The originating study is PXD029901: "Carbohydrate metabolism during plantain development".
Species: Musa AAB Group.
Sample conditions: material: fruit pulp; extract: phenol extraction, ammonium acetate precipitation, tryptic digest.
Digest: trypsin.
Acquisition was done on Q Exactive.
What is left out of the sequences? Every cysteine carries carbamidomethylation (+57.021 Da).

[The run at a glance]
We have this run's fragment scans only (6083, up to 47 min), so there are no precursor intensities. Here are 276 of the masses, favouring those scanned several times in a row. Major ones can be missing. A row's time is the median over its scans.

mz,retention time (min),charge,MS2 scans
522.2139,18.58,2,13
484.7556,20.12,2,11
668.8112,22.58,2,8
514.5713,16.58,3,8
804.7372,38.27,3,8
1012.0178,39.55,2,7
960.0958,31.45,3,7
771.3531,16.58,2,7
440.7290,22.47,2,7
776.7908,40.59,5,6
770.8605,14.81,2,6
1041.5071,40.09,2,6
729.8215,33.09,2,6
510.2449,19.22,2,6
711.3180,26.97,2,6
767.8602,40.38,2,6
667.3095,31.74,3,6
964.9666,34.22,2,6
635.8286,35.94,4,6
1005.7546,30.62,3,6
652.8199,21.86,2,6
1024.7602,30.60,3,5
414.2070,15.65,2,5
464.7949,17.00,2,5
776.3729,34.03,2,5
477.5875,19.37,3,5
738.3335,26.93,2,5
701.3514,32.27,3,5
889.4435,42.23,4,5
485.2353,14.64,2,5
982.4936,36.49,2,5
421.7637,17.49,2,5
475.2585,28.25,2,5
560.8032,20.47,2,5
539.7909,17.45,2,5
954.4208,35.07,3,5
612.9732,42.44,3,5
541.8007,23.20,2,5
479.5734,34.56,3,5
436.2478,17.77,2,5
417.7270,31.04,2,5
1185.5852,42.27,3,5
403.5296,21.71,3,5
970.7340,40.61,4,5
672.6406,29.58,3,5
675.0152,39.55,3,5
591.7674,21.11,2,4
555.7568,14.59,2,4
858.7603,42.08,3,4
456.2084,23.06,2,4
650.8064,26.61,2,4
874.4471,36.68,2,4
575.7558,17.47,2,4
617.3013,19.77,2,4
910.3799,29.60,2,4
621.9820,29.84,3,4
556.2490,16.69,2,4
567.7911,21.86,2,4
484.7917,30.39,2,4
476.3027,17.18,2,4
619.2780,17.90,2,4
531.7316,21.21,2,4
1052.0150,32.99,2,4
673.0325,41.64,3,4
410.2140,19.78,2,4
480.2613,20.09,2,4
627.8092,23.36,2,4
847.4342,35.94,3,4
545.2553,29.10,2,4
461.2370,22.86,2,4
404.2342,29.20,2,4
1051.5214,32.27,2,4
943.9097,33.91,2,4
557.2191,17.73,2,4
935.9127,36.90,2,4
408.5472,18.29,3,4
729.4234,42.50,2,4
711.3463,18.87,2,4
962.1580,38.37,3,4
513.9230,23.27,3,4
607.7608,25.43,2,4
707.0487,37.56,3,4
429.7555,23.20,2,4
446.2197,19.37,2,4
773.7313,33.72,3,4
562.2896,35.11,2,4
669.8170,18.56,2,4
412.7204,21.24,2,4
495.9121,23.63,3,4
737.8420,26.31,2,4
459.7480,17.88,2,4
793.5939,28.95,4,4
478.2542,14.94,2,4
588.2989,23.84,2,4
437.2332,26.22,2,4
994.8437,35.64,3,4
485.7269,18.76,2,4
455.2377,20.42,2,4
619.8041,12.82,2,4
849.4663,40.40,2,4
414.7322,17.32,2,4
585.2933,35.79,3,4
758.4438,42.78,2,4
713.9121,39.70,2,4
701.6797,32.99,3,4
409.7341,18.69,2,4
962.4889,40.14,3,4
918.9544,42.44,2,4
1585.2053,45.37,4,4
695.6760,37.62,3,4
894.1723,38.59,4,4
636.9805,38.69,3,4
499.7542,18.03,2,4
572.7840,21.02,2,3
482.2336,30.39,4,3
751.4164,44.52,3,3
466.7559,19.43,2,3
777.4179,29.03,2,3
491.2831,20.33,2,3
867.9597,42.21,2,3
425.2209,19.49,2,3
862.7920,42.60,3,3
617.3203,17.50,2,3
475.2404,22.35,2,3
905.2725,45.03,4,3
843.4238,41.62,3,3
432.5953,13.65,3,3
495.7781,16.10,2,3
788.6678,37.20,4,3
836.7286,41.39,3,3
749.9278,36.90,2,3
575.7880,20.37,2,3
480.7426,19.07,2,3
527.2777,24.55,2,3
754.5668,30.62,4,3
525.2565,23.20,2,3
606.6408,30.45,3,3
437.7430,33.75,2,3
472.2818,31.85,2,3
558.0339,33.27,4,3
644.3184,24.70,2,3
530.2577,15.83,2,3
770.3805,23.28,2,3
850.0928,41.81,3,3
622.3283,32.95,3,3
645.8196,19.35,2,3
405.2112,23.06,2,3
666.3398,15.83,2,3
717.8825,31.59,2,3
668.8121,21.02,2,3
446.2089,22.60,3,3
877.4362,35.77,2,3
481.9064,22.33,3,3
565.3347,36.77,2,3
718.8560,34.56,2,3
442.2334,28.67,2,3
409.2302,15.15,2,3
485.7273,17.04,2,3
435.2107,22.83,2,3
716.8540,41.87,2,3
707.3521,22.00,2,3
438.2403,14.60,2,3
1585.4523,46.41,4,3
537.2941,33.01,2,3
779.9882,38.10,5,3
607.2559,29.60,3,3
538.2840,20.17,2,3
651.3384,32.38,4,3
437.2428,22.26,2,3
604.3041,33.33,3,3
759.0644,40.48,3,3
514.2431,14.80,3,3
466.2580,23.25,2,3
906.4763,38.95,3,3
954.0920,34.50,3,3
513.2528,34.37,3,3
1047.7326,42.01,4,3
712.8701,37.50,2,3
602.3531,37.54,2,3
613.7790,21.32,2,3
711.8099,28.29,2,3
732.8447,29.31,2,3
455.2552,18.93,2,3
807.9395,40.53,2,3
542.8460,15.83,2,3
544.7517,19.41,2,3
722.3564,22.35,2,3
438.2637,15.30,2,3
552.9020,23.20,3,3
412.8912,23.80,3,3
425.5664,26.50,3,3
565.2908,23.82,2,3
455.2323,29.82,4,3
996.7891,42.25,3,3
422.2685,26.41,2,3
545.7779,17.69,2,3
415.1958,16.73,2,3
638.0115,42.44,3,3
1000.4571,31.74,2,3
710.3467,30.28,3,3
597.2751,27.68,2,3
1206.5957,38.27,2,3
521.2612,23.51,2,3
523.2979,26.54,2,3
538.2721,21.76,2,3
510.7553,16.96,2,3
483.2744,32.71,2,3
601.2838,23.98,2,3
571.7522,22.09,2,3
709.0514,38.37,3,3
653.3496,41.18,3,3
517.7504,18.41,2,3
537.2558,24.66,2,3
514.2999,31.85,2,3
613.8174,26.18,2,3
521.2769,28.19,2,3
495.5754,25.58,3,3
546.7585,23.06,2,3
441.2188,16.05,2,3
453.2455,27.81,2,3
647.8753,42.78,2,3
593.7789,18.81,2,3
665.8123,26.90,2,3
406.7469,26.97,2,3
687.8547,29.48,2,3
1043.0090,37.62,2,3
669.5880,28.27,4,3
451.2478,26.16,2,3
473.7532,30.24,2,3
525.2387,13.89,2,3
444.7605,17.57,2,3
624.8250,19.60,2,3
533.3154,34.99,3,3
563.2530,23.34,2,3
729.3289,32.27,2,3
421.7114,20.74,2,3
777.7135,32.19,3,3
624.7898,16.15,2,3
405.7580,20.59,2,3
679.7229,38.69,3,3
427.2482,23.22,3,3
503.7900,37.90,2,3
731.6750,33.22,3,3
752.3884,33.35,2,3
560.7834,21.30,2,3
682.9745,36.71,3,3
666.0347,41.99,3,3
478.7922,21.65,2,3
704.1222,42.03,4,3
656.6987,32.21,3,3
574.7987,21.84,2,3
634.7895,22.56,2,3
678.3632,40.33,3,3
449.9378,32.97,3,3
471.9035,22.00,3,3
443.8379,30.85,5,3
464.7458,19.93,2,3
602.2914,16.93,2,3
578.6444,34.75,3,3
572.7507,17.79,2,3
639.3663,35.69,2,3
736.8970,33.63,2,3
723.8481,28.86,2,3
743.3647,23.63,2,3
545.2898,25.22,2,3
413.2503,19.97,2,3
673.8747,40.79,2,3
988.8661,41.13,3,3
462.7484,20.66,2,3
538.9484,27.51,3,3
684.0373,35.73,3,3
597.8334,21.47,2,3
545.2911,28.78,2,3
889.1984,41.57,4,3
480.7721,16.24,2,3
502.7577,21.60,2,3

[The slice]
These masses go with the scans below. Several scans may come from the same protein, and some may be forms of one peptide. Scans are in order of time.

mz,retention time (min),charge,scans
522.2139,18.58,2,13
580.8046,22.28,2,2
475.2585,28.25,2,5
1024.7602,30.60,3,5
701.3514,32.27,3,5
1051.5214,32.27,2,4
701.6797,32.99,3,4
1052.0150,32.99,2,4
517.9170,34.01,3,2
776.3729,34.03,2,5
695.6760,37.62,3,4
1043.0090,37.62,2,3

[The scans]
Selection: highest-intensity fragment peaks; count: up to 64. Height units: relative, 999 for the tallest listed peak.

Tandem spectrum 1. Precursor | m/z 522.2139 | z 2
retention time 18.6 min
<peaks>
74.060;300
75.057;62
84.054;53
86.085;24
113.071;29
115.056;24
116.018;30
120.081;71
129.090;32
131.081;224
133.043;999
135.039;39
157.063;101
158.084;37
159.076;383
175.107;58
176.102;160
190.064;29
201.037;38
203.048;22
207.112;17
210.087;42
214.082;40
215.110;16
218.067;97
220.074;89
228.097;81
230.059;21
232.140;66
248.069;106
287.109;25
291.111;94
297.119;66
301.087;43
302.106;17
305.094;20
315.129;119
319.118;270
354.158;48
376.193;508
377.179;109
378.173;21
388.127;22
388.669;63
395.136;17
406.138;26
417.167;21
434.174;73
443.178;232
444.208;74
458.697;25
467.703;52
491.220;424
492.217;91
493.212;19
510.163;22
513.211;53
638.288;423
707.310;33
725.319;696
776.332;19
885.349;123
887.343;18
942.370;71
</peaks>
Explained peaks:
74.060  a1
120.081  imm(F)
131.081  a2
133.043  imm(C(cam))
159.076  b2
220.074  internal CS-CO
230.059  internal CS-H2O
232.140  y2
248.069  internal CS
291.111  a3
354.158  y7-H2O 2+
376.193  y4
388.127  b4-H2O
395.136  internal CSF
406.138  b4
434.174  y8-H2O 2+
443.178  y8 2+
491.220  y5
510.163  internal CSFD
513.211  precursor-H2O 2+
638.288  y6
707.310  y7-H2O
725.319  y7
885.349  y8
942.370  y9
Likeliest peptide: TGCSFDGSGR (0.99)
From: (wild Malaysian banana) hypothetical protein (GSMUA_179380.1, A0A804JN51, Musa acuminata)

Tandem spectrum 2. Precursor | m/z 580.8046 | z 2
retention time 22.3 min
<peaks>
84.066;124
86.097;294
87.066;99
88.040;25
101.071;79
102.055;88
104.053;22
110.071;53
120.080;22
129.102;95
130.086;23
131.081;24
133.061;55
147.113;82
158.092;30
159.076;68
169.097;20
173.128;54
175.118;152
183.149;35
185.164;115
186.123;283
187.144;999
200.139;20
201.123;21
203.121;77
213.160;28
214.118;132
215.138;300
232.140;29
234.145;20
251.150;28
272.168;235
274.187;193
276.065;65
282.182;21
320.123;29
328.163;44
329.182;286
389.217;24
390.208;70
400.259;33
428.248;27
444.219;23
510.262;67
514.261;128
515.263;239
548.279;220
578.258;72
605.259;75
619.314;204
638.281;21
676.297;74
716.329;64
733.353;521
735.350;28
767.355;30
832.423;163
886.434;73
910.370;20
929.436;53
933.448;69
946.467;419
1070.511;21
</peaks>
Explained peaks:
86.097  imm(L/I)
131.081  internal GT-CO
158.092  y1-NH3
159.076  internal GT
175.118  y1
186.123  internal NV-CO
187.144  a2
214.118  internal NV
215.138  b2
232.140  y2
328.163  internal NVN
329.182  b3
390.208  y4
428.248  b4
548.279  y6
619.314  y7
716.329  y8-NH3
733.353  y8
832.423  y9
929.436  y10-NH3
946.467  y10
Likeliest peptide: TINVNAGTTGGR (0.99)
From: (wild Malaysian banana) hypothetical protein (GSMUA_179380.1, A0A804JN51, Musa acuminata)

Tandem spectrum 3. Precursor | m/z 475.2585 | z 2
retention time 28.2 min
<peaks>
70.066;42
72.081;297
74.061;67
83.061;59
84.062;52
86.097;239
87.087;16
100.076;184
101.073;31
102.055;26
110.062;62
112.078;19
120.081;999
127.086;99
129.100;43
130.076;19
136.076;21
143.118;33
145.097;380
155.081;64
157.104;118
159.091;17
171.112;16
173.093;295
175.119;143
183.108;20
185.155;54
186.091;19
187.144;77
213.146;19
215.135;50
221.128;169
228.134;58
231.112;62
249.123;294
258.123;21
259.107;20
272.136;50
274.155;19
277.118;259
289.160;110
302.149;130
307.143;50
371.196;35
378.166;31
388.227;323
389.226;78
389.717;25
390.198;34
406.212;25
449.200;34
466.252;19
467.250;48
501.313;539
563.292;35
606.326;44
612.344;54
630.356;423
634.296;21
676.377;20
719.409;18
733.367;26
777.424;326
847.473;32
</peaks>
Explained peaks:
72.081  imm(V)
74.061  imm(T)
86.097  imm(L/I)
102.055  imm(E)
120.081  imm(F)
145.097  a2
155.081  b2-H2O
173.093  b2
175.119  y1
221.128  internal TF-CO
231.112  internal TF-H2O
249.123  internal TF
259.107  internal FE-H2O
272.136  y2-NH3
277.118  internal FE
289.160  y2
302.149  b3-H2O
378.166  internal TFE
388.227  y3
390.198  internal FEI
449.200  b4
466.252  precursor-H2O 2+
501.313  y4
612.344  y5-H2O
630.356  y5
777.424  y6
Likeliest peptide: ATFEIVNR (0.99)
From: (wild Malaysian banana) hypothetical protein (GSMUA_179380.1, A0A804JN51, Musa acuminata)

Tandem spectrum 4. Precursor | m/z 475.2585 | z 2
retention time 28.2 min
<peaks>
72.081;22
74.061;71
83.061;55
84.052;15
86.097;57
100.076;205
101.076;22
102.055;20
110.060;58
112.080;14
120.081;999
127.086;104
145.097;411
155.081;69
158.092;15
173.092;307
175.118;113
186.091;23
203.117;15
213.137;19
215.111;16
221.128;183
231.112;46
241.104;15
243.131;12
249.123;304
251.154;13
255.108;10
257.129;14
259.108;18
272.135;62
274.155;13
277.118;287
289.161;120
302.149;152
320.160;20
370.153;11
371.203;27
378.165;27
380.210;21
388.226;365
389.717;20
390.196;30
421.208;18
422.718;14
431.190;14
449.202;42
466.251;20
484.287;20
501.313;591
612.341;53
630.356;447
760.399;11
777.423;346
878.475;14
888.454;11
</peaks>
The same precursor as scan 3 and at about the same time. The peaks in common include that scan's b2, b4, y1, y2, y3, y4, y5 and y6.
Explained peaks:
72.081  imm(V)
74.061  imm(T)
86.097  imm(L/I)
102.055  imm(E)
120.081  imm(F)
145.097  a2
155.081  b2-H2O
158.092  y1-NH3
173.092  b2
175.118  y1
221.128  internal TF-CO
231.112  internal TF-H2O
249.123  internal TF
259.108  internal FE-H2O
272.135  y2-NH3
277.118  internal FE
289.161  y2
302.149  b3-H2O
320.160  b3
371.203  y3-NH3
378.165  internal TFE
380.210  y6-H2O 2+
388.226  y3
421.208  a4
431.190  b4-H2O
449.202  b4
466.251  precursor-H2O 2+
484.287  y4-NH3
501.313  y4
612.341  y5-H2O
630.356  y5
760.399  y6-NH3
777.423  y6
878.475  y7
Likeliest peptide: ATFEIVNR (0.99)
From: (wild Malaysian banana) hypothetical protein (GSMUA_179380.1, A0A804JN51, Musa acuminata)

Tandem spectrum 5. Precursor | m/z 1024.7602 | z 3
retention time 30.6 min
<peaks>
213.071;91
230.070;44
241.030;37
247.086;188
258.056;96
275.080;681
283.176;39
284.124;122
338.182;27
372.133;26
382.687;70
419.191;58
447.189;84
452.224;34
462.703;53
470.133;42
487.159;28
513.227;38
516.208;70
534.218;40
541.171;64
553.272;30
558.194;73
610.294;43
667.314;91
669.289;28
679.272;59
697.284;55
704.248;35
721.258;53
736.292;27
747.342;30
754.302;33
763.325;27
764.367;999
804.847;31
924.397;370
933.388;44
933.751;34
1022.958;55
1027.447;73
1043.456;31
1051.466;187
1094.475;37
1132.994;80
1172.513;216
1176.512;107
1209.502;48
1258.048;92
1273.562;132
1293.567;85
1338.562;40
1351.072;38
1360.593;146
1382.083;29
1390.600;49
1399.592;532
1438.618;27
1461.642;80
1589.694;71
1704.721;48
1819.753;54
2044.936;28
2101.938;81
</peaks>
Explained peaks:
284.124  internal PDA
338.182  y2
372.133  internal NCP
382.687  y7 2+
447.189  internal PDAY
452.224  y3
462.703  y8 2+
487.159  internal NCPD
513.227  y9 2+
534.218  internal PDAYS
553.272  y4
610.294  y5
667.314  y6
697.284  internal PDAYSY
747.342  y7-NH3
764.367  y7
924.397  y8
1172.513  y10
1273.562  y11
1360.593  y12
1461.642  y13
Likeliest peptide: NNCPDAYSYPKDDATSTFTCPGGTNYR (0.55); alternatively NCNPDAYSYPKDDATSTFTCPGGTNYR (0.30)
From: a variant or close relative of (wild Malaysian banana) hypothetical protein (GSMUA_179380.1, A0A804JN51, Musa acuminata), if the peptide is right

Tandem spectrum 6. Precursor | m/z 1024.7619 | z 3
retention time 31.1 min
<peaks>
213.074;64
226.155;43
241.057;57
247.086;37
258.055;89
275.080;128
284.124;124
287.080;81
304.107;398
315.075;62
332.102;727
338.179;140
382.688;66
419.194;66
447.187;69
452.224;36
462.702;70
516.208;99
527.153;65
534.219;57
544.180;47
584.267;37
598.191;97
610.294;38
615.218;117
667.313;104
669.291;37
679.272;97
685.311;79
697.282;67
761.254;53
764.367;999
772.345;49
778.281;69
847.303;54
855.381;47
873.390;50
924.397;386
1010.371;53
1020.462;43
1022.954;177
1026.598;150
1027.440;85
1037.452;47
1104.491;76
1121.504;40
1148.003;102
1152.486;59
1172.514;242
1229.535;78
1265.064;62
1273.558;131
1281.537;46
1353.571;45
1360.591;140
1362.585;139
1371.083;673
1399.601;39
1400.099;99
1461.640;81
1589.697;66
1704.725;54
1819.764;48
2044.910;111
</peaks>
Explained peaks:
284.124  internal PDA
338.179  y2
382.688  y7 2+
447.187  internal PDAY
452.224  y3
462.702  y8 2+
534.219  internal PDAYS
610.294  y5
667.313  y6
697.282  internal PDAYSY
764.367  y7
924.397  y8
1172.514  y10
1273.558  y11
1360.591  y12
1461.640  y13
Likeliest peptide: NNCPDAYSYPKDDATSTFTCPGGTNYR (0.50); alternatively NCNPDAYSYPKDDATSTFTCPGGTNYR (0.40)
From: a variant or close relative of (wild Malaysian banana) hypothetical protein (GSMUA_179380.1, A0A804JN51, Musa acuminata), if the peptide is right

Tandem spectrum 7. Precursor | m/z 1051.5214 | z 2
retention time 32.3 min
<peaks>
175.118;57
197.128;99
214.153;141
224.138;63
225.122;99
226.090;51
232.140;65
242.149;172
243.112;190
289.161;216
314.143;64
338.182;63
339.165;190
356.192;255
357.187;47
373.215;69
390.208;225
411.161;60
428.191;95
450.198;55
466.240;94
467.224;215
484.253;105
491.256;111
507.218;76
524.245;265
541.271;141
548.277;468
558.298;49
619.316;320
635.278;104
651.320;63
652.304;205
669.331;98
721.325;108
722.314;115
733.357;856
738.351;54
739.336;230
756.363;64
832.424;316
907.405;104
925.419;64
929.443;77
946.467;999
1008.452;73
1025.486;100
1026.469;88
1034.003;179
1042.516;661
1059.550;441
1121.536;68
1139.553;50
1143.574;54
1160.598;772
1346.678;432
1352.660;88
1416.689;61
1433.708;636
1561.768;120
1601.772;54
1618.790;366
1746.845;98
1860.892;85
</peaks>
Compared with scan 2, this peptide measures about 941.43 Da heavier. Recurring here: that scan's y1, y2, y4, y6, y7, y8, y9 and y10.
Explained peaks:
175.118  y1
214.153  a2
224.138  b2-H2O
225.122  b2-NH3
232.140  y2
242.149  b2
289.161  y3
314.143  internal QGQ
338.182  b3-H2O
339.165  b3-NH3
356.192  b3
390.208  y4
428.191  internal NQGQ
466.240  b4-H2O
467.224  b4-NH3
484.253  b4
491.256  y5
524.245  b5-NH3
541.271  b5
548.277  y6
619.316  y7
651.320  b6-H2O
652.304  b6-NH3
669.331  b6
733.357  y8
738.351  b7-H2O
739.336  b7-NH3
756.363  b7
832.424  y9
925.419  b8-NH3
929.443  y10-NH3
946.467  y10
1025.486  b9-H2O
1026.469  b9-NH3
1042.516  precursor-H2O 2+
1059.550  y11
1139.553  b10-NH3
1143.574  y12-NH3
1160.598  y12
1346.678  y13
1352.660  b12-NH3
1416.689  y14-NH3
1433.708  y14
1561.768  y15
1601.772  y16-NH3
1618.790  y16
1746.845  y17
1860.892  y18
Likeliest peptide: QLNQGQSWTINVNAGTTGGR (0.99)
From: (wild Malaysian banana) hypothetical protein (GSMUA_179380.1, A0A804JN51, Musa acuminata)

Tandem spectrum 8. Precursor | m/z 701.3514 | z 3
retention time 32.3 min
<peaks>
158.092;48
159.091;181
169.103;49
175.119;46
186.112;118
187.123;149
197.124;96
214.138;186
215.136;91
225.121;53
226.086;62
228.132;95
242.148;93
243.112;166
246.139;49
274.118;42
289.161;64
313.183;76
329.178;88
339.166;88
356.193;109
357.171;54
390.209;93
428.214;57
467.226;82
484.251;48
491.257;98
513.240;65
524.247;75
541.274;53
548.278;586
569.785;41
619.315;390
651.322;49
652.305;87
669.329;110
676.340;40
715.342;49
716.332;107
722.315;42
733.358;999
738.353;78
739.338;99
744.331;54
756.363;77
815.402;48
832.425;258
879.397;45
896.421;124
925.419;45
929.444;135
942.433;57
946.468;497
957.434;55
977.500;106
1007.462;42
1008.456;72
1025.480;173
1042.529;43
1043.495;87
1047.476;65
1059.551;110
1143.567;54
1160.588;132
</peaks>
Same neutral mass as scan 7, at another charge and at about the same time. Recurring here: that scan's y4, y5, y6, y7, y8, y9, y10 and y11.
Explained peaks:
158.092  y1-NH3
159.091  imm(W)
175.119  y1
225.121  b2-NH3
228.132  internal LN
242.148  b2
274.118  internal SW
289.161  y3
339.166  b3-NH3
356.193  b3
390.209  y4
467.226  b4-NH3
484.251  b4
491.257  y5
524.247  b5-NH3
541.274  b5
548.278  y6
619.315  y7
651.322  b6-H2O
652.305  b6-NH3
669.329  b6
715.342  y8-H2O
716.332  y8-NH3
733.358  y8
738.353  b7-H2O
739.338  b7-NH3
756.363  b7
815.402  y9-NH3
832.425  y9
925.419  b8-NH3
929.444  y10-NH3
942.433  b8
946.468  y10
1025.480  b9-H2O
1042.529  y11-NH3
1043.495  b9
1059.551  y11
1143.567  y12-NH3
Likeliest peptide: QLNQGQSWTINVNAGTTGGR (0.99)
From: (wild Malaysian banana) hypothetical protein (GSMUA_179380.1, A0A804JN51, Musa acuminata)

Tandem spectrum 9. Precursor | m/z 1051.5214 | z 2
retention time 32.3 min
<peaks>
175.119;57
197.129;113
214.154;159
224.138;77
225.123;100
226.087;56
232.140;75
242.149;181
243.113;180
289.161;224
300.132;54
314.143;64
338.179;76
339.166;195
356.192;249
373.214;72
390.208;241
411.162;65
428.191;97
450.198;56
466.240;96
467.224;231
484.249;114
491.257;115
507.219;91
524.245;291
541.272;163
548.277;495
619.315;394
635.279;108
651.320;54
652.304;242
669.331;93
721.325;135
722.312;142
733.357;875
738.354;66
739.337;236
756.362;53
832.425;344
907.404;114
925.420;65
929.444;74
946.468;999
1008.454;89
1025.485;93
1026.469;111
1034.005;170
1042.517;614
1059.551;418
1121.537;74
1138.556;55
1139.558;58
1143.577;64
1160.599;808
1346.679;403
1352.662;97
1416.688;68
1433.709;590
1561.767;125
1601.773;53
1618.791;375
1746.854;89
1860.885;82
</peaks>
Same precursor as scan 7 and at about the same time. Shared peaks include that scan's y11, y12, y13, y14, y15, y16, y17 and y18.
Explained peaks:
175.119  y1
214.154  a2
224.138  b2-H2O
225.123  b2-NH3
232.140  y2
242.149  b2
289.161  y3
300.132  internal NQG
314.143  internal QGQ
338.179  b3-H2O
339.166  b3-NH3
356.192  b3
390.208  y4
428.191  internal NQGQ
466.240  b4-H2O
467.224  b4-NH3
484.249  b4
491.257  y5
524.245  b5-NH3
541.272  b5
548.277  y6
619.315  y7
651.320  b6-H2O
652.304  b6-NH3
669.331  b6
733.357  y8
738.354  b7-H2O
739.337  b7-NH3
756.362  b7
832.425  y9
925.420  b8-NH3
929.444  y10-NH3
946.468  y10
1025.485  b9-H2O
1026.469  b9-NH3
1042.517  precursor-H2O 2+
1059.551  y11
1138.556  b10-H2O
1139.558  b10-H2O isotope
1143.577  y12-NH3
1160.599  y12
1346.679  y13
1352.662  b12-NH3
1416.688  y14-NH3
1433.709  y14
1561.767  y15
1601.773  y16-NH3
1618.791  y16
1746.854  y17
1860.885  y18
Likeliest peptide: QLNQGQSWTINVNAGTTGGR (0.99)
From: (wild Malaysian banana) hypothetical protein (GSMUA_179380.1, A0A804JN51, Musa acuminata)

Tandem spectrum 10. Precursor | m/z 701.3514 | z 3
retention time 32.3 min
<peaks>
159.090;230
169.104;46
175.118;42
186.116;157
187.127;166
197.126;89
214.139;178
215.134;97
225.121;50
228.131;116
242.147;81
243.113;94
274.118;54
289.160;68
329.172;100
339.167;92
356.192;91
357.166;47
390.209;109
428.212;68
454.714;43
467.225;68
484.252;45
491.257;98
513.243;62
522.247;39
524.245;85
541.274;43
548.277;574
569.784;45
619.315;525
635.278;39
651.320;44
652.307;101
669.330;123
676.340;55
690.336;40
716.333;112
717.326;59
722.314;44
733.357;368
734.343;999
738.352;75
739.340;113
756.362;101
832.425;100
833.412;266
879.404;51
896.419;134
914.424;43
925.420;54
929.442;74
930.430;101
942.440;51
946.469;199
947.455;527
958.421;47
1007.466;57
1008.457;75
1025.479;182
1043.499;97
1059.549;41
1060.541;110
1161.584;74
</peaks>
Same precursor as scan 8 and at about the same time. Recurring here: scan 8's y4, y5, y6, y7, y8, y9, y10 and y11.
Explained peaks:
159.090  imm(W)
175.118  y1
225.121  b2-NH3
242.147  b2
274.118  internal SW
289.160  y3
339.167  b3-NH3
356.192  b3
390.209  y4
467.225  b4-NH3
484.252  b4
491.257  y5
524.245  b5-NH3
541.274  b5
548.277  y6
619.315  y7
651.320  b6-H2O
652.307  b6-NH3
669.330  b6
716.333  y8-NH3
733.357  y8
738.352  b7-H2O
739.340  b7-NH3
756.362  b7
832.425  y9
925.420  b8-NH3
929.442  y10-NH3
942.440  b8
946.469  y10
1025.479  b9-H2O
1059.549  y11
Likeliest peptide: QLNQGQSWTINVNAGTTGGR (0.99)
From: (wild Malaysian banana) hypothetical protein (GSMUA_179380.1, A0A804JN51, Musa acuminata)

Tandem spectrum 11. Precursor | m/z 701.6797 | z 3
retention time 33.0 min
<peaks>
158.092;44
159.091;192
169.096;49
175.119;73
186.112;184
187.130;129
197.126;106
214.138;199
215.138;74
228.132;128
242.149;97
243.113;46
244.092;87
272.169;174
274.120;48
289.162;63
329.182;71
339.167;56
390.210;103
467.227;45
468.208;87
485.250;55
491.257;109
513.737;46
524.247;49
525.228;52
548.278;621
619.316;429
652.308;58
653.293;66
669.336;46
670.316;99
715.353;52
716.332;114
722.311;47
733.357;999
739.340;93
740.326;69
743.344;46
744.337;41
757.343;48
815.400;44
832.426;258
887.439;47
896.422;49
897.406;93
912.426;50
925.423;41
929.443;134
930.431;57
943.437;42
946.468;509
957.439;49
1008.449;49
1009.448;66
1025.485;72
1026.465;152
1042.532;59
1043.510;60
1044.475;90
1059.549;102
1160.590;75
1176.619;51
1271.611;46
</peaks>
Against scan 8, the neutral mass is about 0.98 Da heavier. The peaks in common include that scan's y4, y5, y6, y7, y8, y9, y10 and y11. Moved by the same mass: scan 8's b6 to 670.316, b7 to 757.343, b9 to 1044.475.
Explained peaks:
158.092  y1-NH3
159.091  imm(W)
175.119  y1
215.138  internal TI
228.132  internal IN
242.149  b2
244.092  internal N(deam)Q
274.120  internal SW
289.162  y3
329.182  a3
339.167  b3-H2O
390.210  y4
467.227  b4-H2O
468.208  b4-NH3
491.257  y5
524.247  b5-H2O
525.228  b5-NH3
548.278  y6
619.316  y7
652.308  b6-H2O
653.293  b6-NH3
670.316  b6
715.353  y8-H2O
716.332  y8-NH3
733.357  y8
739.340  b7-H2O
740.326  b7-NH3
757.343  b7
815.400  y9-NH3
832.426  y9
925.423  b8-H2O
929.443  y10-NH3
946.468  y10
1026.465  b9-H2O
1042.532  y11-NH3
1044.475  b9
1059.549  y11
1160.590  y12
1271.611  b11
Likeliest peptide: QLN(deam)QGQSWTINVNAGTTGGR (0.85); alternatively QLNQ(deam)GQSWTINVNAGTTGGR (0.10)
From: (wild Malaysian banana) hypothetical protein (GSMUA_179380.1, A0A804JN51, Musa acuminata)

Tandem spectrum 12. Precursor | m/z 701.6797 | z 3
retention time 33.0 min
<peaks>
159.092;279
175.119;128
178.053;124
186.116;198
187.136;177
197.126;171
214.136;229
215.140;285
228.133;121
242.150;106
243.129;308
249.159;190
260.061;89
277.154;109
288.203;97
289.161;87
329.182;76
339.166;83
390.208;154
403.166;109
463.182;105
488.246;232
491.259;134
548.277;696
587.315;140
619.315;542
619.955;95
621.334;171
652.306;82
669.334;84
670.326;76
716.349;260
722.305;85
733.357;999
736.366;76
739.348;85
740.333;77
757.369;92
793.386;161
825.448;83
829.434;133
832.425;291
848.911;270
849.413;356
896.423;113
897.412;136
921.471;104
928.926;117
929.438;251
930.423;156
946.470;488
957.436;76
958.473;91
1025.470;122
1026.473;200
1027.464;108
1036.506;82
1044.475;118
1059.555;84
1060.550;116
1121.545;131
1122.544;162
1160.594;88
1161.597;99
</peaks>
Same precursor as scan 11 and at about the same time. Recurring here: scan 11's y5, y6, y7, y8, y9, y10, y11 and y12.
Explained peaks:
159.092  imm(W)
175.119  y1
197.126  internal TI-H2O
215.140  internal TI
228.133  internal IN
242.150  b2
289.161  y3
329.182  a3
339.166  b3-H2O
390.208  y4
488.246  internal SWTI
491.259  y5
548.277  y6
619.315  y7
652.306  b6-H2O
733.357  y8
832.425  y9
929.438  y10-NH3
946.470  y10
1026.473  b9-H2O
1044.475  b9
1059.555  y11
1160.594  y12
1161.597  y12 isotope
Likeliest peptide: QLN(deam)QGQSWTINVNAGTTGGR (0.75); alternatively QLNQ(deam)GQSWTINVNAGTTGGR (0.10); alternatively QLNQGQ(deam)SWTINVNAGTTGGR (0.10)
From: (wild Malaysian banana) hypothetical protein (GSMUA_179380.1, A0A804JN51, Musa acuminata)

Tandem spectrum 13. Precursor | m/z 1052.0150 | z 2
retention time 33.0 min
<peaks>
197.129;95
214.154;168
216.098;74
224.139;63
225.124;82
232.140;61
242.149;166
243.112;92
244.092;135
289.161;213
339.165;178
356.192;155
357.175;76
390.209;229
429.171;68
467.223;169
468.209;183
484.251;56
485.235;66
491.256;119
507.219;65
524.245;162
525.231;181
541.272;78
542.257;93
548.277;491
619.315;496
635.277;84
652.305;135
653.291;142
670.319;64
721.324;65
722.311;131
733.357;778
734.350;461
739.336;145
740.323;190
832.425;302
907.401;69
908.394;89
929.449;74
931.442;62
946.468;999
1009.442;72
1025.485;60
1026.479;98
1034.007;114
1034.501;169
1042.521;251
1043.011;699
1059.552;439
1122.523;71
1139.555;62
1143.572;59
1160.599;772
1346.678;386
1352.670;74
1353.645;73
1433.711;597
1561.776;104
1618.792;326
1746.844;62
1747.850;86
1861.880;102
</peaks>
The same neutral mass as scan 11, at another charge and at about the same time. The peaks in common include scan 11's y5, y6, y7, y8, y9, y10, y11 and y12.
Explained peaks:
214.154  a2
216.098  internal QS
224.139  b2-H2O
225.124  b2-NH3
232.140  y2
242.149  b2
244.092  internal N(deam)Q
289.161  y3
339.165  b3-H2O
357.175  b3
390.209  y4
429.171  internal N(deam)QGQ
467.223  b4-H2O
468.209  b4-NH3
485.235  b4
491.256  y5
524.245  b5-H2O
525.231  b5-NH3
542.257  b5
548.277  y6
619.315  y7
652.305  b6-H2O
653.291  b6-NH3
670.319  b6
733.357  y8
739.336  b7-H2O
740.323  b7-NH3
832.425  y9
929.449  y10-NH3
931.442  y18 2+
946.468  y10
1042.521  y11-NH3
1043.011  precursor-H2O 2+
1059.552  y11
1139.555  b10-H2O
1143.572  y12-NH3
1160.599  y12
1346.678  y13
1353.645  b12-NH3
1433.711  y14
1561.776  y15
1618.792  y16
1746.844  y17
1747.850  y17 isotope
1861.880  y18
Likeliest peptide: QLN(deam)QGQSWTINVNAGTTGGR (0.85); alternatively QLNQ(deam)GQSWTINVNAGTTGGR (0.10)
From: (wild Malaysian banana) hypothetical protein (GSMUA_179380.1, A0A804JN51, Musa acuminata)

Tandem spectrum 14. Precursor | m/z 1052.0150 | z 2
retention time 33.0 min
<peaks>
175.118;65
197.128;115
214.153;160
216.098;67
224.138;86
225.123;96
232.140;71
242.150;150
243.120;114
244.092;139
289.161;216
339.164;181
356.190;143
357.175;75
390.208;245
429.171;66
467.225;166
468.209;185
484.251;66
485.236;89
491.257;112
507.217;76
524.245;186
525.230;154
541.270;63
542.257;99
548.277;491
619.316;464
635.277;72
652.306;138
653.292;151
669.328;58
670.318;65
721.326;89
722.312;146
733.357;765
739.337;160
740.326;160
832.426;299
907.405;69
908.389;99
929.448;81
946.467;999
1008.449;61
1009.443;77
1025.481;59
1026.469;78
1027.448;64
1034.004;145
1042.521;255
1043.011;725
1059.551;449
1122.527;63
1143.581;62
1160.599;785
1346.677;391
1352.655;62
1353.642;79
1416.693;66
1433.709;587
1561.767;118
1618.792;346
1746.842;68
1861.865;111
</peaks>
Same precursor as scan 13 and at about the same time. Shared peaks include that scan's y11, y12, y13, y14, y15, y16, y17 and y18.
Explained peaks:
175.118  y1
214.153  a2
216.098  internal QS
224.138  b2-H2O
225.123  b2-NH3
232.140  y2
242.150  b2
244.092  internal N(deam)Q
289.161  y3
339.164  b3-H2O
357.175  b3
390.208  y4
429.171  internal N(deam)QGQ
467.225  b4-H2O
468.209  b4-NH3
485.236  b4
491.257  y5
524.245  b5-H2O
525.230  b5-NH3
542.257  b5
548.277  y6
619.316  y7
652.306  b6-H2O
653.292  b6-NH3
670.318  b6
733.357  y8
739.337  b7-H2O
740.326  b7-NH3
832.426  y9
929.448  y10-NH3
946.467  y10
1026.469  b9-H2O
1027.448  b9-NH3
1042.521  y11-NH3
1043.011  precursor-H2O 2+
1059.551  y11
1143.581  y12-NH3
1160.599  y12
1346.677  y13
1352.655  b12-H2O
1353.642  b12-NH3
1416.693  y14-NH3
1433.709  y14
1561.767  y15
1618.792  y16
1746.842  y17
1861.865  y18
Likeliest peptide: QLN(deam)QGQSWTINVNAGTTGGR (0.95)
From: (wild Malaysian banana) hypothetical protein (GSMUA_179380.1, A0A804JN51, Musa acuminata)

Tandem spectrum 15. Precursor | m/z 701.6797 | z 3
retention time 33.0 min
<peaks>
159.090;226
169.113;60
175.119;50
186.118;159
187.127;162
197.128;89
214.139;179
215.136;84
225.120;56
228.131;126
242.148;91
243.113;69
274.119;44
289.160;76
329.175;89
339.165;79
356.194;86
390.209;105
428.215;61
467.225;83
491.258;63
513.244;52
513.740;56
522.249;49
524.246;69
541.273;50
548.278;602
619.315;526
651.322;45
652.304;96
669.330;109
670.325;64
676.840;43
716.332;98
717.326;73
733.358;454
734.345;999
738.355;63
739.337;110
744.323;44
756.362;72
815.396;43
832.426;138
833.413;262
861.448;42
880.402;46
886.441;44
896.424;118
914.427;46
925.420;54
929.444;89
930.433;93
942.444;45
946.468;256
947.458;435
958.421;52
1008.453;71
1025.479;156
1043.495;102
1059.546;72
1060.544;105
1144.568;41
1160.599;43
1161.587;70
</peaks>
Same precursor as scan 11 and at about the same time. A modification may sit on another residue here, which would move the fragments between the two sites. The peaks in common include scan 11's y1, y3, y4, y5, y6, y7, y8 and y9.
Explained peaks:
159.090  imm(W)
175.119  y1
225.120  b2-NH3
242.148  b2
274.119  internal SW
289.160  y3
339.165  b3-NH3
356.194  b3
390.209  y4
467.225  b4-NH3
491.258  y5
524.246  b5-NH3
541.273  b5
548.278  y6
619.315  y7
651.322  b6-H2O
652.304  b6-NH3
669.330  b6
716.332  y8-NH3
733.358  y8
738.355  b7-H2O
739.337  b7-NH3
756.362  b7
815.396  y9-NH3
832.426  y9
925.420  b8-NH3
929.444  y10-H2O
930.433  y10-NH3
942.444  b8
947.458  y10
1025.479  b9-H2O
1043.495  b9
1060.544  y11
1144.568  y12-NH3
1161.587  y12
Likeliest peptide: QLNQGQSWTIN(deam)VNAGTTGGR (0.50); alternatively QLNQGQSWTINVN(deam)AGTTGGR (0.45)
From: (wild Malaysian banana) hypothetical protein (GSMUA_179380.1, A0A804JN51, Musa acuminata)

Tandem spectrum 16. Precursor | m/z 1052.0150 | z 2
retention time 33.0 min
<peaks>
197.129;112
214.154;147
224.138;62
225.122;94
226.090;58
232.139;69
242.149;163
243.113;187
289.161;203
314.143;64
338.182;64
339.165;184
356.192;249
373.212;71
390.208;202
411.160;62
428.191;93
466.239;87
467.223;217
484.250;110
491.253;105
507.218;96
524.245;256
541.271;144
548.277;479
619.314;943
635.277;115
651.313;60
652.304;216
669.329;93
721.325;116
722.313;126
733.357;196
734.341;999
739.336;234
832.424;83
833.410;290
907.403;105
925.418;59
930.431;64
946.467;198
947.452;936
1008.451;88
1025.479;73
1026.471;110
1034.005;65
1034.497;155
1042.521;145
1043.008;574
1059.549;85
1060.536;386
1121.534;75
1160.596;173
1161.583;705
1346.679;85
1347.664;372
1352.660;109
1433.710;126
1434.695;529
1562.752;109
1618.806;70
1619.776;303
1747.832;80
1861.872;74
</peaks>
Same precursor as scan 13 and at about the same time. A modification may sit on another residue here, which would move the fragments between the two sites. Shared peaks include that scan's b2, y2, y3, y4, y5, y6, y7 and y18.
Explained peaks:
214.154  a2
224.138  b2-H2O
225.122  b2-NH3
232.139  y2
242.149  b2
289.161  y3
314.143  internal QGQ
338.182  b3-H2O
339.165  b3-NH3
356.192  b3
390.208  y4
428.191  internal NQGQ
466.239  b4-H2O
467.223  b4-NH3
484.250  b4
491.253  y5
524.245  b5-NH3
541.271  b5
548.277  y6
619.314  y7
651.313  b6-H2O
652.304  b6-NH3
669.329  b6
734.341  y8
739.336  b7-NH3
833.410  y9
925.418  b8-NH3
930.431  y10-NH3
947.452  y10
1025.479  b9-H2O
1042.521  y11-H2O
1043.008  precursor-H2O 2+
1060.536  y11
1161.583  y12
1347.664  y13
1352.660  b12-NH3
1434.695  y14
1562.752  y15
1619.776  y16
1747.832  y17
1861.872  y18
Likeliest peptide: QLNQGQSWTINVN(deam)AGTTGGR (0.95)
From: (wild Malaysian banana) hypothetical protein (GSMUA_179380.1, A0A804JN51, Musa acuminata)

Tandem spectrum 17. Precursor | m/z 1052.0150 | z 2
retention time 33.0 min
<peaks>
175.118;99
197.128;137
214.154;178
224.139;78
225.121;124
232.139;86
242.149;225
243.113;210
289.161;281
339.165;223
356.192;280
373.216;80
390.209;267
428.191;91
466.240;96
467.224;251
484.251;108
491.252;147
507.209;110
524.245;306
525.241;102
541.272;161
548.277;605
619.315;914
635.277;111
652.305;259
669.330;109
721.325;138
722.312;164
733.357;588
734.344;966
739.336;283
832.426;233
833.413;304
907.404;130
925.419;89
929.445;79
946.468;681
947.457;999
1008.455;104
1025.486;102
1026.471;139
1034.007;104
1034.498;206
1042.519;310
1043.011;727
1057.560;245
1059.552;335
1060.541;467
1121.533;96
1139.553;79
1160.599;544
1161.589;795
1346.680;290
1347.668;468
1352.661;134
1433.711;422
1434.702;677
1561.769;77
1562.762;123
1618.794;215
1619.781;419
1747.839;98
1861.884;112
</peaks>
Same precursor as scan 13 and at about the same time. A modification may sit on another residue here, which would move the fragments between the two sites. The peaks in common include that scan's b2, y2, y3, y4, y5, y6, y7 and y18.
Explained peaks:
175.118  y1
214.154  a2
224.139  b2-H2O
225.121  b2-NH3
232.139  y2
242.149  b2
289.161  y3
339.165  b3-NH3
356.192  b3
390.209  y4
428.191  internal NQGQ
466.240  b4-H2O
467.224  b4-NH3
484.251  b4
491.252  y5
524.245  b5-NH3
541.272  b5
548.277  y6
619.315  y7
652.305  b6-NH3
669.330  b6
734.344  y8
739.336  b7-NH3
833.413  y9
925.419  b8-NH3
929.445  y10-H2O
947.457  y10
1025.486  b9-H2O
1026.471  b9-NH3
1042.519  y11-H2O
1043.011  precursor-H2O 2+
1060.541  y11
1139.553  b10-NH3
1161.589  y12
1347.668  y13
1352.661  b12-NH3
1434.702  y14
1562.762  y15
1619.781  y16
1747.839  y17
1861.884  y18
Likeliest peptide: QLNQGQSWTINVN(deam)AGTTGGR (0.55); alternatively QLNQGQSWTIN(deam)VNAGTTGGR (0.30)
From: (wild Malaysian banana) hypothetical protein (GSMUA_179380.1, A0A804JN51, Musa acuminata)

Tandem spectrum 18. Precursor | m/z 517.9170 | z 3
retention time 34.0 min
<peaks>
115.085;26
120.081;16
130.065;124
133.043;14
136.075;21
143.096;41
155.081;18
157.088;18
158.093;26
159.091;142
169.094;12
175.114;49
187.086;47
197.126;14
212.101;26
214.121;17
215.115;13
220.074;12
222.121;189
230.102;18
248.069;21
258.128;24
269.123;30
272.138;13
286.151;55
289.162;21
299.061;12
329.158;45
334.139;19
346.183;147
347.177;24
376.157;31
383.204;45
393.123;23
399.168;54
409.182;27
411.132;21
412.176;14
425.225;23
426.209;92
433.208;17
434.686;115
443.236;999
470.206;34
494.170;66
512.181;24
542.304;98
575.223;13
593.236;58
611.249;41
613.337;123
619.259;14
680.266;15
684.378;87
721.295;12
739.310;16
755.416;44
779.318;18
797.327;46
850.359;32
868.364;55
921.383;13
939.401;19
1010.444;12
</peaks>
Explained peaks:
133.043  a1
136.075  imm(Y)
155.081  internal PG
158.093  y1-NH3
159.091  imm(W)
212.101  internal PGG
215.115  y2-NH3
220.074  a2
222.121  y5 2+
248.069  b2
269.123  internal PGGG
272.138  y3-NH3
289.162  y3
329.158  y4-NH3
346.183  y4
393.123  b3-H2O
411.132  b3
426.209  y5-NH3
443.236  y5
494.170  b4-H2O
512.181  b4
542.304  y6
593.236  b5-H2O
611.249  b5
613.337  y7
684.378  y8
755.416  y9
779.318  b6-H2O
797.327  b6
850.359  b7-H2O
868.364  b7
921.383  b8-H2O
939.401  b8
1010.444  b9
Likeliest peptide: CSYTVWAAAVPGGGR (0.99)
From: (wild Malaysian banana) hypothetical protein (GSMUA_179380.1, A0A804JN51, Musa acuminata)

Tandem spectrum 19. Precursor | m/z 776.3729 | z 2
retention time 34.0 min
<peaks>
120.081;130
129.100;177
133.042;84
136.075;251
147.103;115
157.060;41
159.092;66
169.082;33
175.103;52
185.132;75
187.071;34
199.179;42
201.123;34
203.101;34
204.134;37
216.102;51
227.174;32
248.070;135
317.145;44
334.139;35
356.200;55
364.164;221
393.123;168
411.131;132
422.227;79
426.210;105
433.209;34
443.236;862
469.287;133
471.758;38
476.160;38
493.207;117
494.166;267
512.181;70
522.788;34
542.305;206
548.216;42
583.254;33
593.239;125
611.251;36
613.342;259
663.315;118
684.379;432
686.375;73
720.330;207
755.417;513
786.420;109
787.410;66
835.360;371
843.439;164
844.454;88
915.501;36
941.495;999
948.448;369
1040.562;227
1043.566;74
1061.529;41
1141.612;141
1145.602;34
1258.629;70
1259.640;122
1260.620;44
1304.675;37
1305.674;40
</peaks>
Same neutral mass as scan 18, at another charge and at about the same time. Shared peaks include scan 18's b3, b4, b5, y5, y6, y7, y8 and y9.
Explained peaks:
133.042  a1
136.075  imm(Y)
159.092  imm(W)
201.123  internal TV
248.070  b2
393.123  b3-H2O
411.131  b3
426.210  y5-NH3
443.236  y5
494.166  b4-H2O
512.181  b4
542.305  y6
583.254  a5
593.239  b5-H2O
611.251  b5
613.342  y7
684.379  y8
755.417  y9
941.495  y10
1040.562  y11
1141.612  y12
1304.675  y13
1305.674  y13 isotope
Likeliest peptide: CSYTVWAAAVPGGGR (0.99)
From: (wild Malaysian banana) hypothetical protein (GSMUA_179380.1, A0A804JN51, Musa acuminata)

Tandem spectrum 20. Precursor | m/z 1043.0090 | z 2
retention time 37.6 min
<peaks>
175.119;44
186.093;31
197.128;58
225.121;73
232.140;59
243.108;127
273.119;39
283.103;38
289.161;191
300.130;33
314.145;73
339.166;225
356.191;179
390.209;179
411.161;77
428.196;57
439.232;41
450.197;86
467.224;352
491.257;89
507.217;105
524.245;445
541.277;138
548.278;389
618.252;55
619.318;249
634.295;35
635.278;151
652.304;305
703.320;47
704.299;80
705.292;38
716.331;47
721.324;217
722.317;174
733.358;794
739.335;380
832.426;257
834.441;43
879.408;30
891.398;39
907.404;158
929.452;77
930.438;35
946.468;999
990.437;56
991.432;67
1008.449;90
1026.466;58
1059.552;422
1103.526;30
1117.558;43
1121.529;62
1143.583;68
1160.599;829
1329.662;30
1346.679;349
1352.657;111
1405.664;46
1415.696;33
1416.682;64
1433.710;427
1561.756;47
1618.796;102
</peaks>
Relative to scan 7, the neutral mass is about 17.02 Da lighter. Shared peaks include that scan's y9, y10, y11, y12, y13, y14, y15 and y16. Moved by the same mass: that scan's b2 to 225.121, b3 to 339.166, b4 to 467.224, b5 to 524.245, b6 to 652.304.
Explained peaks:
175.119  y1
197.128  a2
225.121  b2
232.140  y2
243.108  internal NQ
273.119  internal GQS
289.161  y3
300.130  internal NQG
314.145  internal QGQ
339.166  b3
356.191  internal LNQ
390.209  y4
439.232  a4
450.197  b4-NH3
467.224  b4
491.257  y5
507.217  b5-NH3
524.245  b5
548.278  y6
619.318  y7
634.295  b6-H2O
635.278  b6-NH3
652.304  b6
716.331  y8-NH3
721.324  b7-H2O
733.358  y8
739.335  b7
832.426  y9
907.404  b8-H2O
946.468  y10
1008.449  b9-H2O
1026.466  b9
1059.552  y11
1121.529  b10-H2O
1143.583  y12-NH3
1160.599  y12
1329.662  y13-NH3
1346.679  y13
1352.657  b12
1415.696  y14-H2O
1416.682  y14-NH3
1433.710  y14
1561.756  y15
1618.796  y16
Likeliest peptide: (pyro)-QLNQGQSWTINVNAGTTGGR (0.99)
From: (wild Malaysian banana) hypothetical protein (GSMUA_179380.1, A0A804JN51, Musa acuminata)

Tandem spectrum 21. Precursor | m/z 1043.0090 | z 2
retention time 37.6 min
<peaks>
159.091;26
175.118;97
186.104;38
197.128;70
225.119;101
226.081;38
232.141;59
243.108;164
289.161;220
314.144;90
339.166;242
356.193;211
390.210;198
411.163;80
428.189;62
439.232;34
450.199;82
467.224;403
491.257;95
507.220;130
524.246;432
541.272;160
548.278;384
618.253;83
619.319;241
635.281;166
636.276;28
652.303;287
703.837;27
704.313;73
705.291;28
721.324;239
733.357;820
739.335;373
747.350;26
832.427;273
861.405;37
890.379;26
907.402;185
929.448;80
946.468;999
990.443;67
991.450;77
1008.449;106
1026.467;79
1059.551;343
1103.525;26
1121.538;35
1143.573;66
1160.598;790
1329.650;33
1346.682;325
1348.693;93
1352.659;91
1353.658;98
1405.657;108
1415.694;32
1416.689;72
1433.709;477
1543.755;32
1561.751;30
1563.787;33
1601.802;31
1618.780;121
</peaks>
Same precursor as scan 20 and at about the same time. Recurring here: that scan's y8, y9, y10, y11, y12, y13, y14 and y16.
Explained peaks:
159.091  imm(W)
175.118  y1
197.128  a2
232.141  y2
243.108  internal NQ
289.161  y3
314.144  internal QGQ
339.166  b3
356.193  internal LNQ
390.210  y4
428.189  internal NQGQ
439.232  a4
450.199  b4-NH3
467.224  b4
491.257  y5
507.220  b5-NH3
524.246  b5
548.278  y6
619.319  y7
635.281  b6-NH3
652.303  b6
721.324  b7-H2O
733.357  y8
739.335  b7
832.427  y9
907.402  b8-H2O
929.448  y10-NH3
946.468  y10
1008.449  b9-H2O
1026.467  b9
1059.551  y11
1121.538  b10-H2O
1143.573  y12-NH3
1160.598  y12
1329.650  y13-NH3
1346.682  y13
1352.659  b12
1353.658  b12 isotope
1415.694  y14-H2O
1416.689  y14-NH3
1433.709  y14
1543.755  y15-H2O
1618.780  y16
Likeliest peptide: (pyro)-QLNQGQSWTINVNAGTTGGR (0.99)
From: (wild Malaysian banana) hypothetical protein (GSMUA_179380.1, A0A804JN51, Musa acuminata)

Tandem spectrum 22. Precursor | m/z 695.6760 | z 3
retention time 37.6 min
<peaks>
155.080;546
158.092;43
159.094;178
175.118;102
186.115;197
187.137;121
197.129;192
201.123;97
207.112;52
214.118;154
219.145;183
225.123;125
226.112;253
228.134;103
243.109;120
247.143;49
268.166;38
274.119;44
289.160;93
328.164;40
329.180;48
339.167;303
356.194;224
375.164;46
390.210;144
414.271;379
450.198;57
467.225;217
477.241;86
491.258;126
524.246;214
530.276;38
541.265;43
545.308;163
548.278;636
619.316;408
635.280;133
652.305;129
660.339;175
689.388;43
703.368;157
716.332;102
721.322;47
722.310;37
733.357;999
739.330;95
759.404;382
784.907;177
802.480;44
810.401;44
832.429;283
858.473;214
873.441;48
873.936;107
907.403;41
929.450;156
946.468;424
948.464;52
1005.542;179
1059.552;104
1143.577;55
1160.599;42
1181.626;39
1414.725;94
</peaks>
The same neutral mass as scan 20, at another charge and at about the same time. The peaks in common include that scan's y5, y6, y7, y8, y9, y10, y11 and y12.
Explained peaks:
158.092  y1-NH3
159.094  imm(W)
175.118  y1
197.129  a2
207.112  b2-H2O
214.118  internal NV
225.123  b2
228.134  internal LN
243.109  internal NQ
274.119  internal SW
289.160  y3
329.180  internal TIN
339.167  b3
356.194  internal LNQ
375.164  internal SWT
390.210  y4
450.198  b4-NH3
467.225  b4
491.258  y5
524.246  b5
530.276  y11 2+
548.278  y6
619.316  y7
635.280  b6-NH3
652.305  b6
716.332  y8-NH3
721.322  b7-H2O
722.310  b7-NH3
733.357  y8
739.330  b7
832.429  y9
873.936  y17 2+
907.403  b8-H2O
929.450  y10-NH3
946.468  y10
1059.552  y11
1143.577  y12-NH3
1160.599  y12
Likeliest peptide: (pyro)-QLNQGQSWTINVNAGTTGGR (0.99)
From: (wild Malaysian banana) hypothetical protein (GSMUA_179380.1, A0A804JN51, Musa acuminata)

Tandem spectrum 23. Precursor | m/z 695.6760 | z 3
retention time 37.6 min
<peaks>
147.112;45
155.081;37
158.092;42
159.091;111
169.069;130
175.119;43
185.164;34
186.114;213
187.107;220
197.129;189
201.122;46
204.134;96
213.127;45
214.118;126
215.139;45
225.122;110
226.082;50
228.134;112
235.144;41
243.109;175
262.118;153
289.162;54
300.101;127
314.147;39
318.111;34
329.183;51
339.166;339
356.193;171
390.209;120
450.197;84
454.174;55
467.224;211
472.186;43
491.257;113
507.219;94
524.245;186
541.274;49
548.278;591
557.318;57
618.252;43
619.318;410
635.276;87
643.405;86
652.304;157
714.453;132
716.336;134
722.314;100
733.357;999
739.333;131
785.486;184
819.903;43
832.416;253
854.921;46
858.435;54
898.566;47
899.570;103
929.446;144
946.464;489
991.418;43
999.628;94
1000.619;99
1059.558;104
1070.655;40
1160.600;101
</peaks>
The same precursor as scan 22 and at about the same time. Recurring here: that scan's y4, y5, y6, y7, y8, y10, y11 and y12.
Explained peaks:
158.092  y1-NH3
159.091  imm(W)
175.119  y1
197.129  a2
214.118  internal NV
215.139  internal TI
225.122  b2
228.134  internal LN
243.109  internal NQ
289.162  y3
314.147  internal QGQ
329.183  internal TIN
339.166  b3
356.193  internal LNQ
390.209  y4
450.197  b4-NH3
467.224  b4
491.257  y5
507.219  b5-NH3
524.245  b5
548.278  y6
619.318  y7
635.276  b6-NH3
652.304  b6
716.336  y8-NH3
722.314  b7-NH3
733.357  y8
739.333  b7
929.446  y10-NH3
946.464  y10
1059.558  y11
1160.600  y12
Likeliest peptide: (pyro)-QLNQGQSWTINVNAGTTGGR (0.99)
From: (wild Malaysian banana) hypothetical protein (GSMUA_179380.1, A0A804JN51, Musa acuminata)

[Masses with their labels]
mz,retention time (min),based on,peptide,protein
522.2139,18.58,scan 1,TGCSFDGSGR,(wild Malaysian banana) hypothetical protein (A0A804JN51)
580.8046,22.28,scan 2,TINVNAGTTGGR,(wild Malaysian banana) hypothetical protein (A0A804JN51)
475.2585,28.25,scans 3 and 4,ATFEIVNR,(wild Malaysian banana) hypothetical protein (A0A804JN51)
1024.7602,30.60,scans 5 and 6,NNCPDAYSYPKDDATSTFTCPGGTNYR (uncertain),"a variant or close relative of (wild Malaysian banana) hypothetical protein (A0A804JN51), if the peptide is right"
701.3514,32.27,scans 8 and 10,QLNQGQSWTINVNAGTTGGR,(wild Malaysian banana) hypothetical protein (A0A804JN51)
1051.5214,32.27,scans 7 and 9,QLNQGQSWTINVNAGTTGGR,(wild Malaysian banana) hypothetical protein (A0A804JN51)
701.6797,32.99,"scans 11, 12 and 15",QLN(deam)QGQSWTINVNAGTTGGR (site uncertain),(wild Malaysian banana) hypothetical protein (A0A804JN51)
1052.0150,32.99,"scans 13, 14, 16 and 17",QLNQGQSWTINVN(deam)AGTTGGR,(wild Malaysian banana) hypothetical protein (A0A804JN51)
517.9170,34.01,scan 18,CSYTVWAAAVPGGGR,(wild Malaysian banana) hypothetical protein (A0A804JN51)
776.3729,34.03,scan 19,CSYTVWAAAVPGGGR,(wild Malaysian banana) hypothetical protein (A0A804JN51)
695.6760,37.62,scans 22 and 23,(pyro)-QLNQGQSWTINVNAGTTGGR,(wild Malaysian banana) hypothetical protein (A0A804JN51)
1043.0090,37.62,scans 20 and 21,(pyro)-QLNQGQSWTINVNAGTTGGR,(wild Malaysian banana) hypothetical protein (A0A804JN51)

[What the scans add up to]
- Scans 1, 2, 3, 4, 7, 8, 9, 10, 11, 12, 13, 14, 15, 16, 17, 18, 19, 20, 21, 22 and 23: 5 peptides of (wild Malaysian banana) hypothetical protein (GSMUA_179380.1, A0A804JN51, Musa acuminata). These scans cover residues 27-69 and 74-83 of its 226 residues. Scans 5 and 6 may belong here too.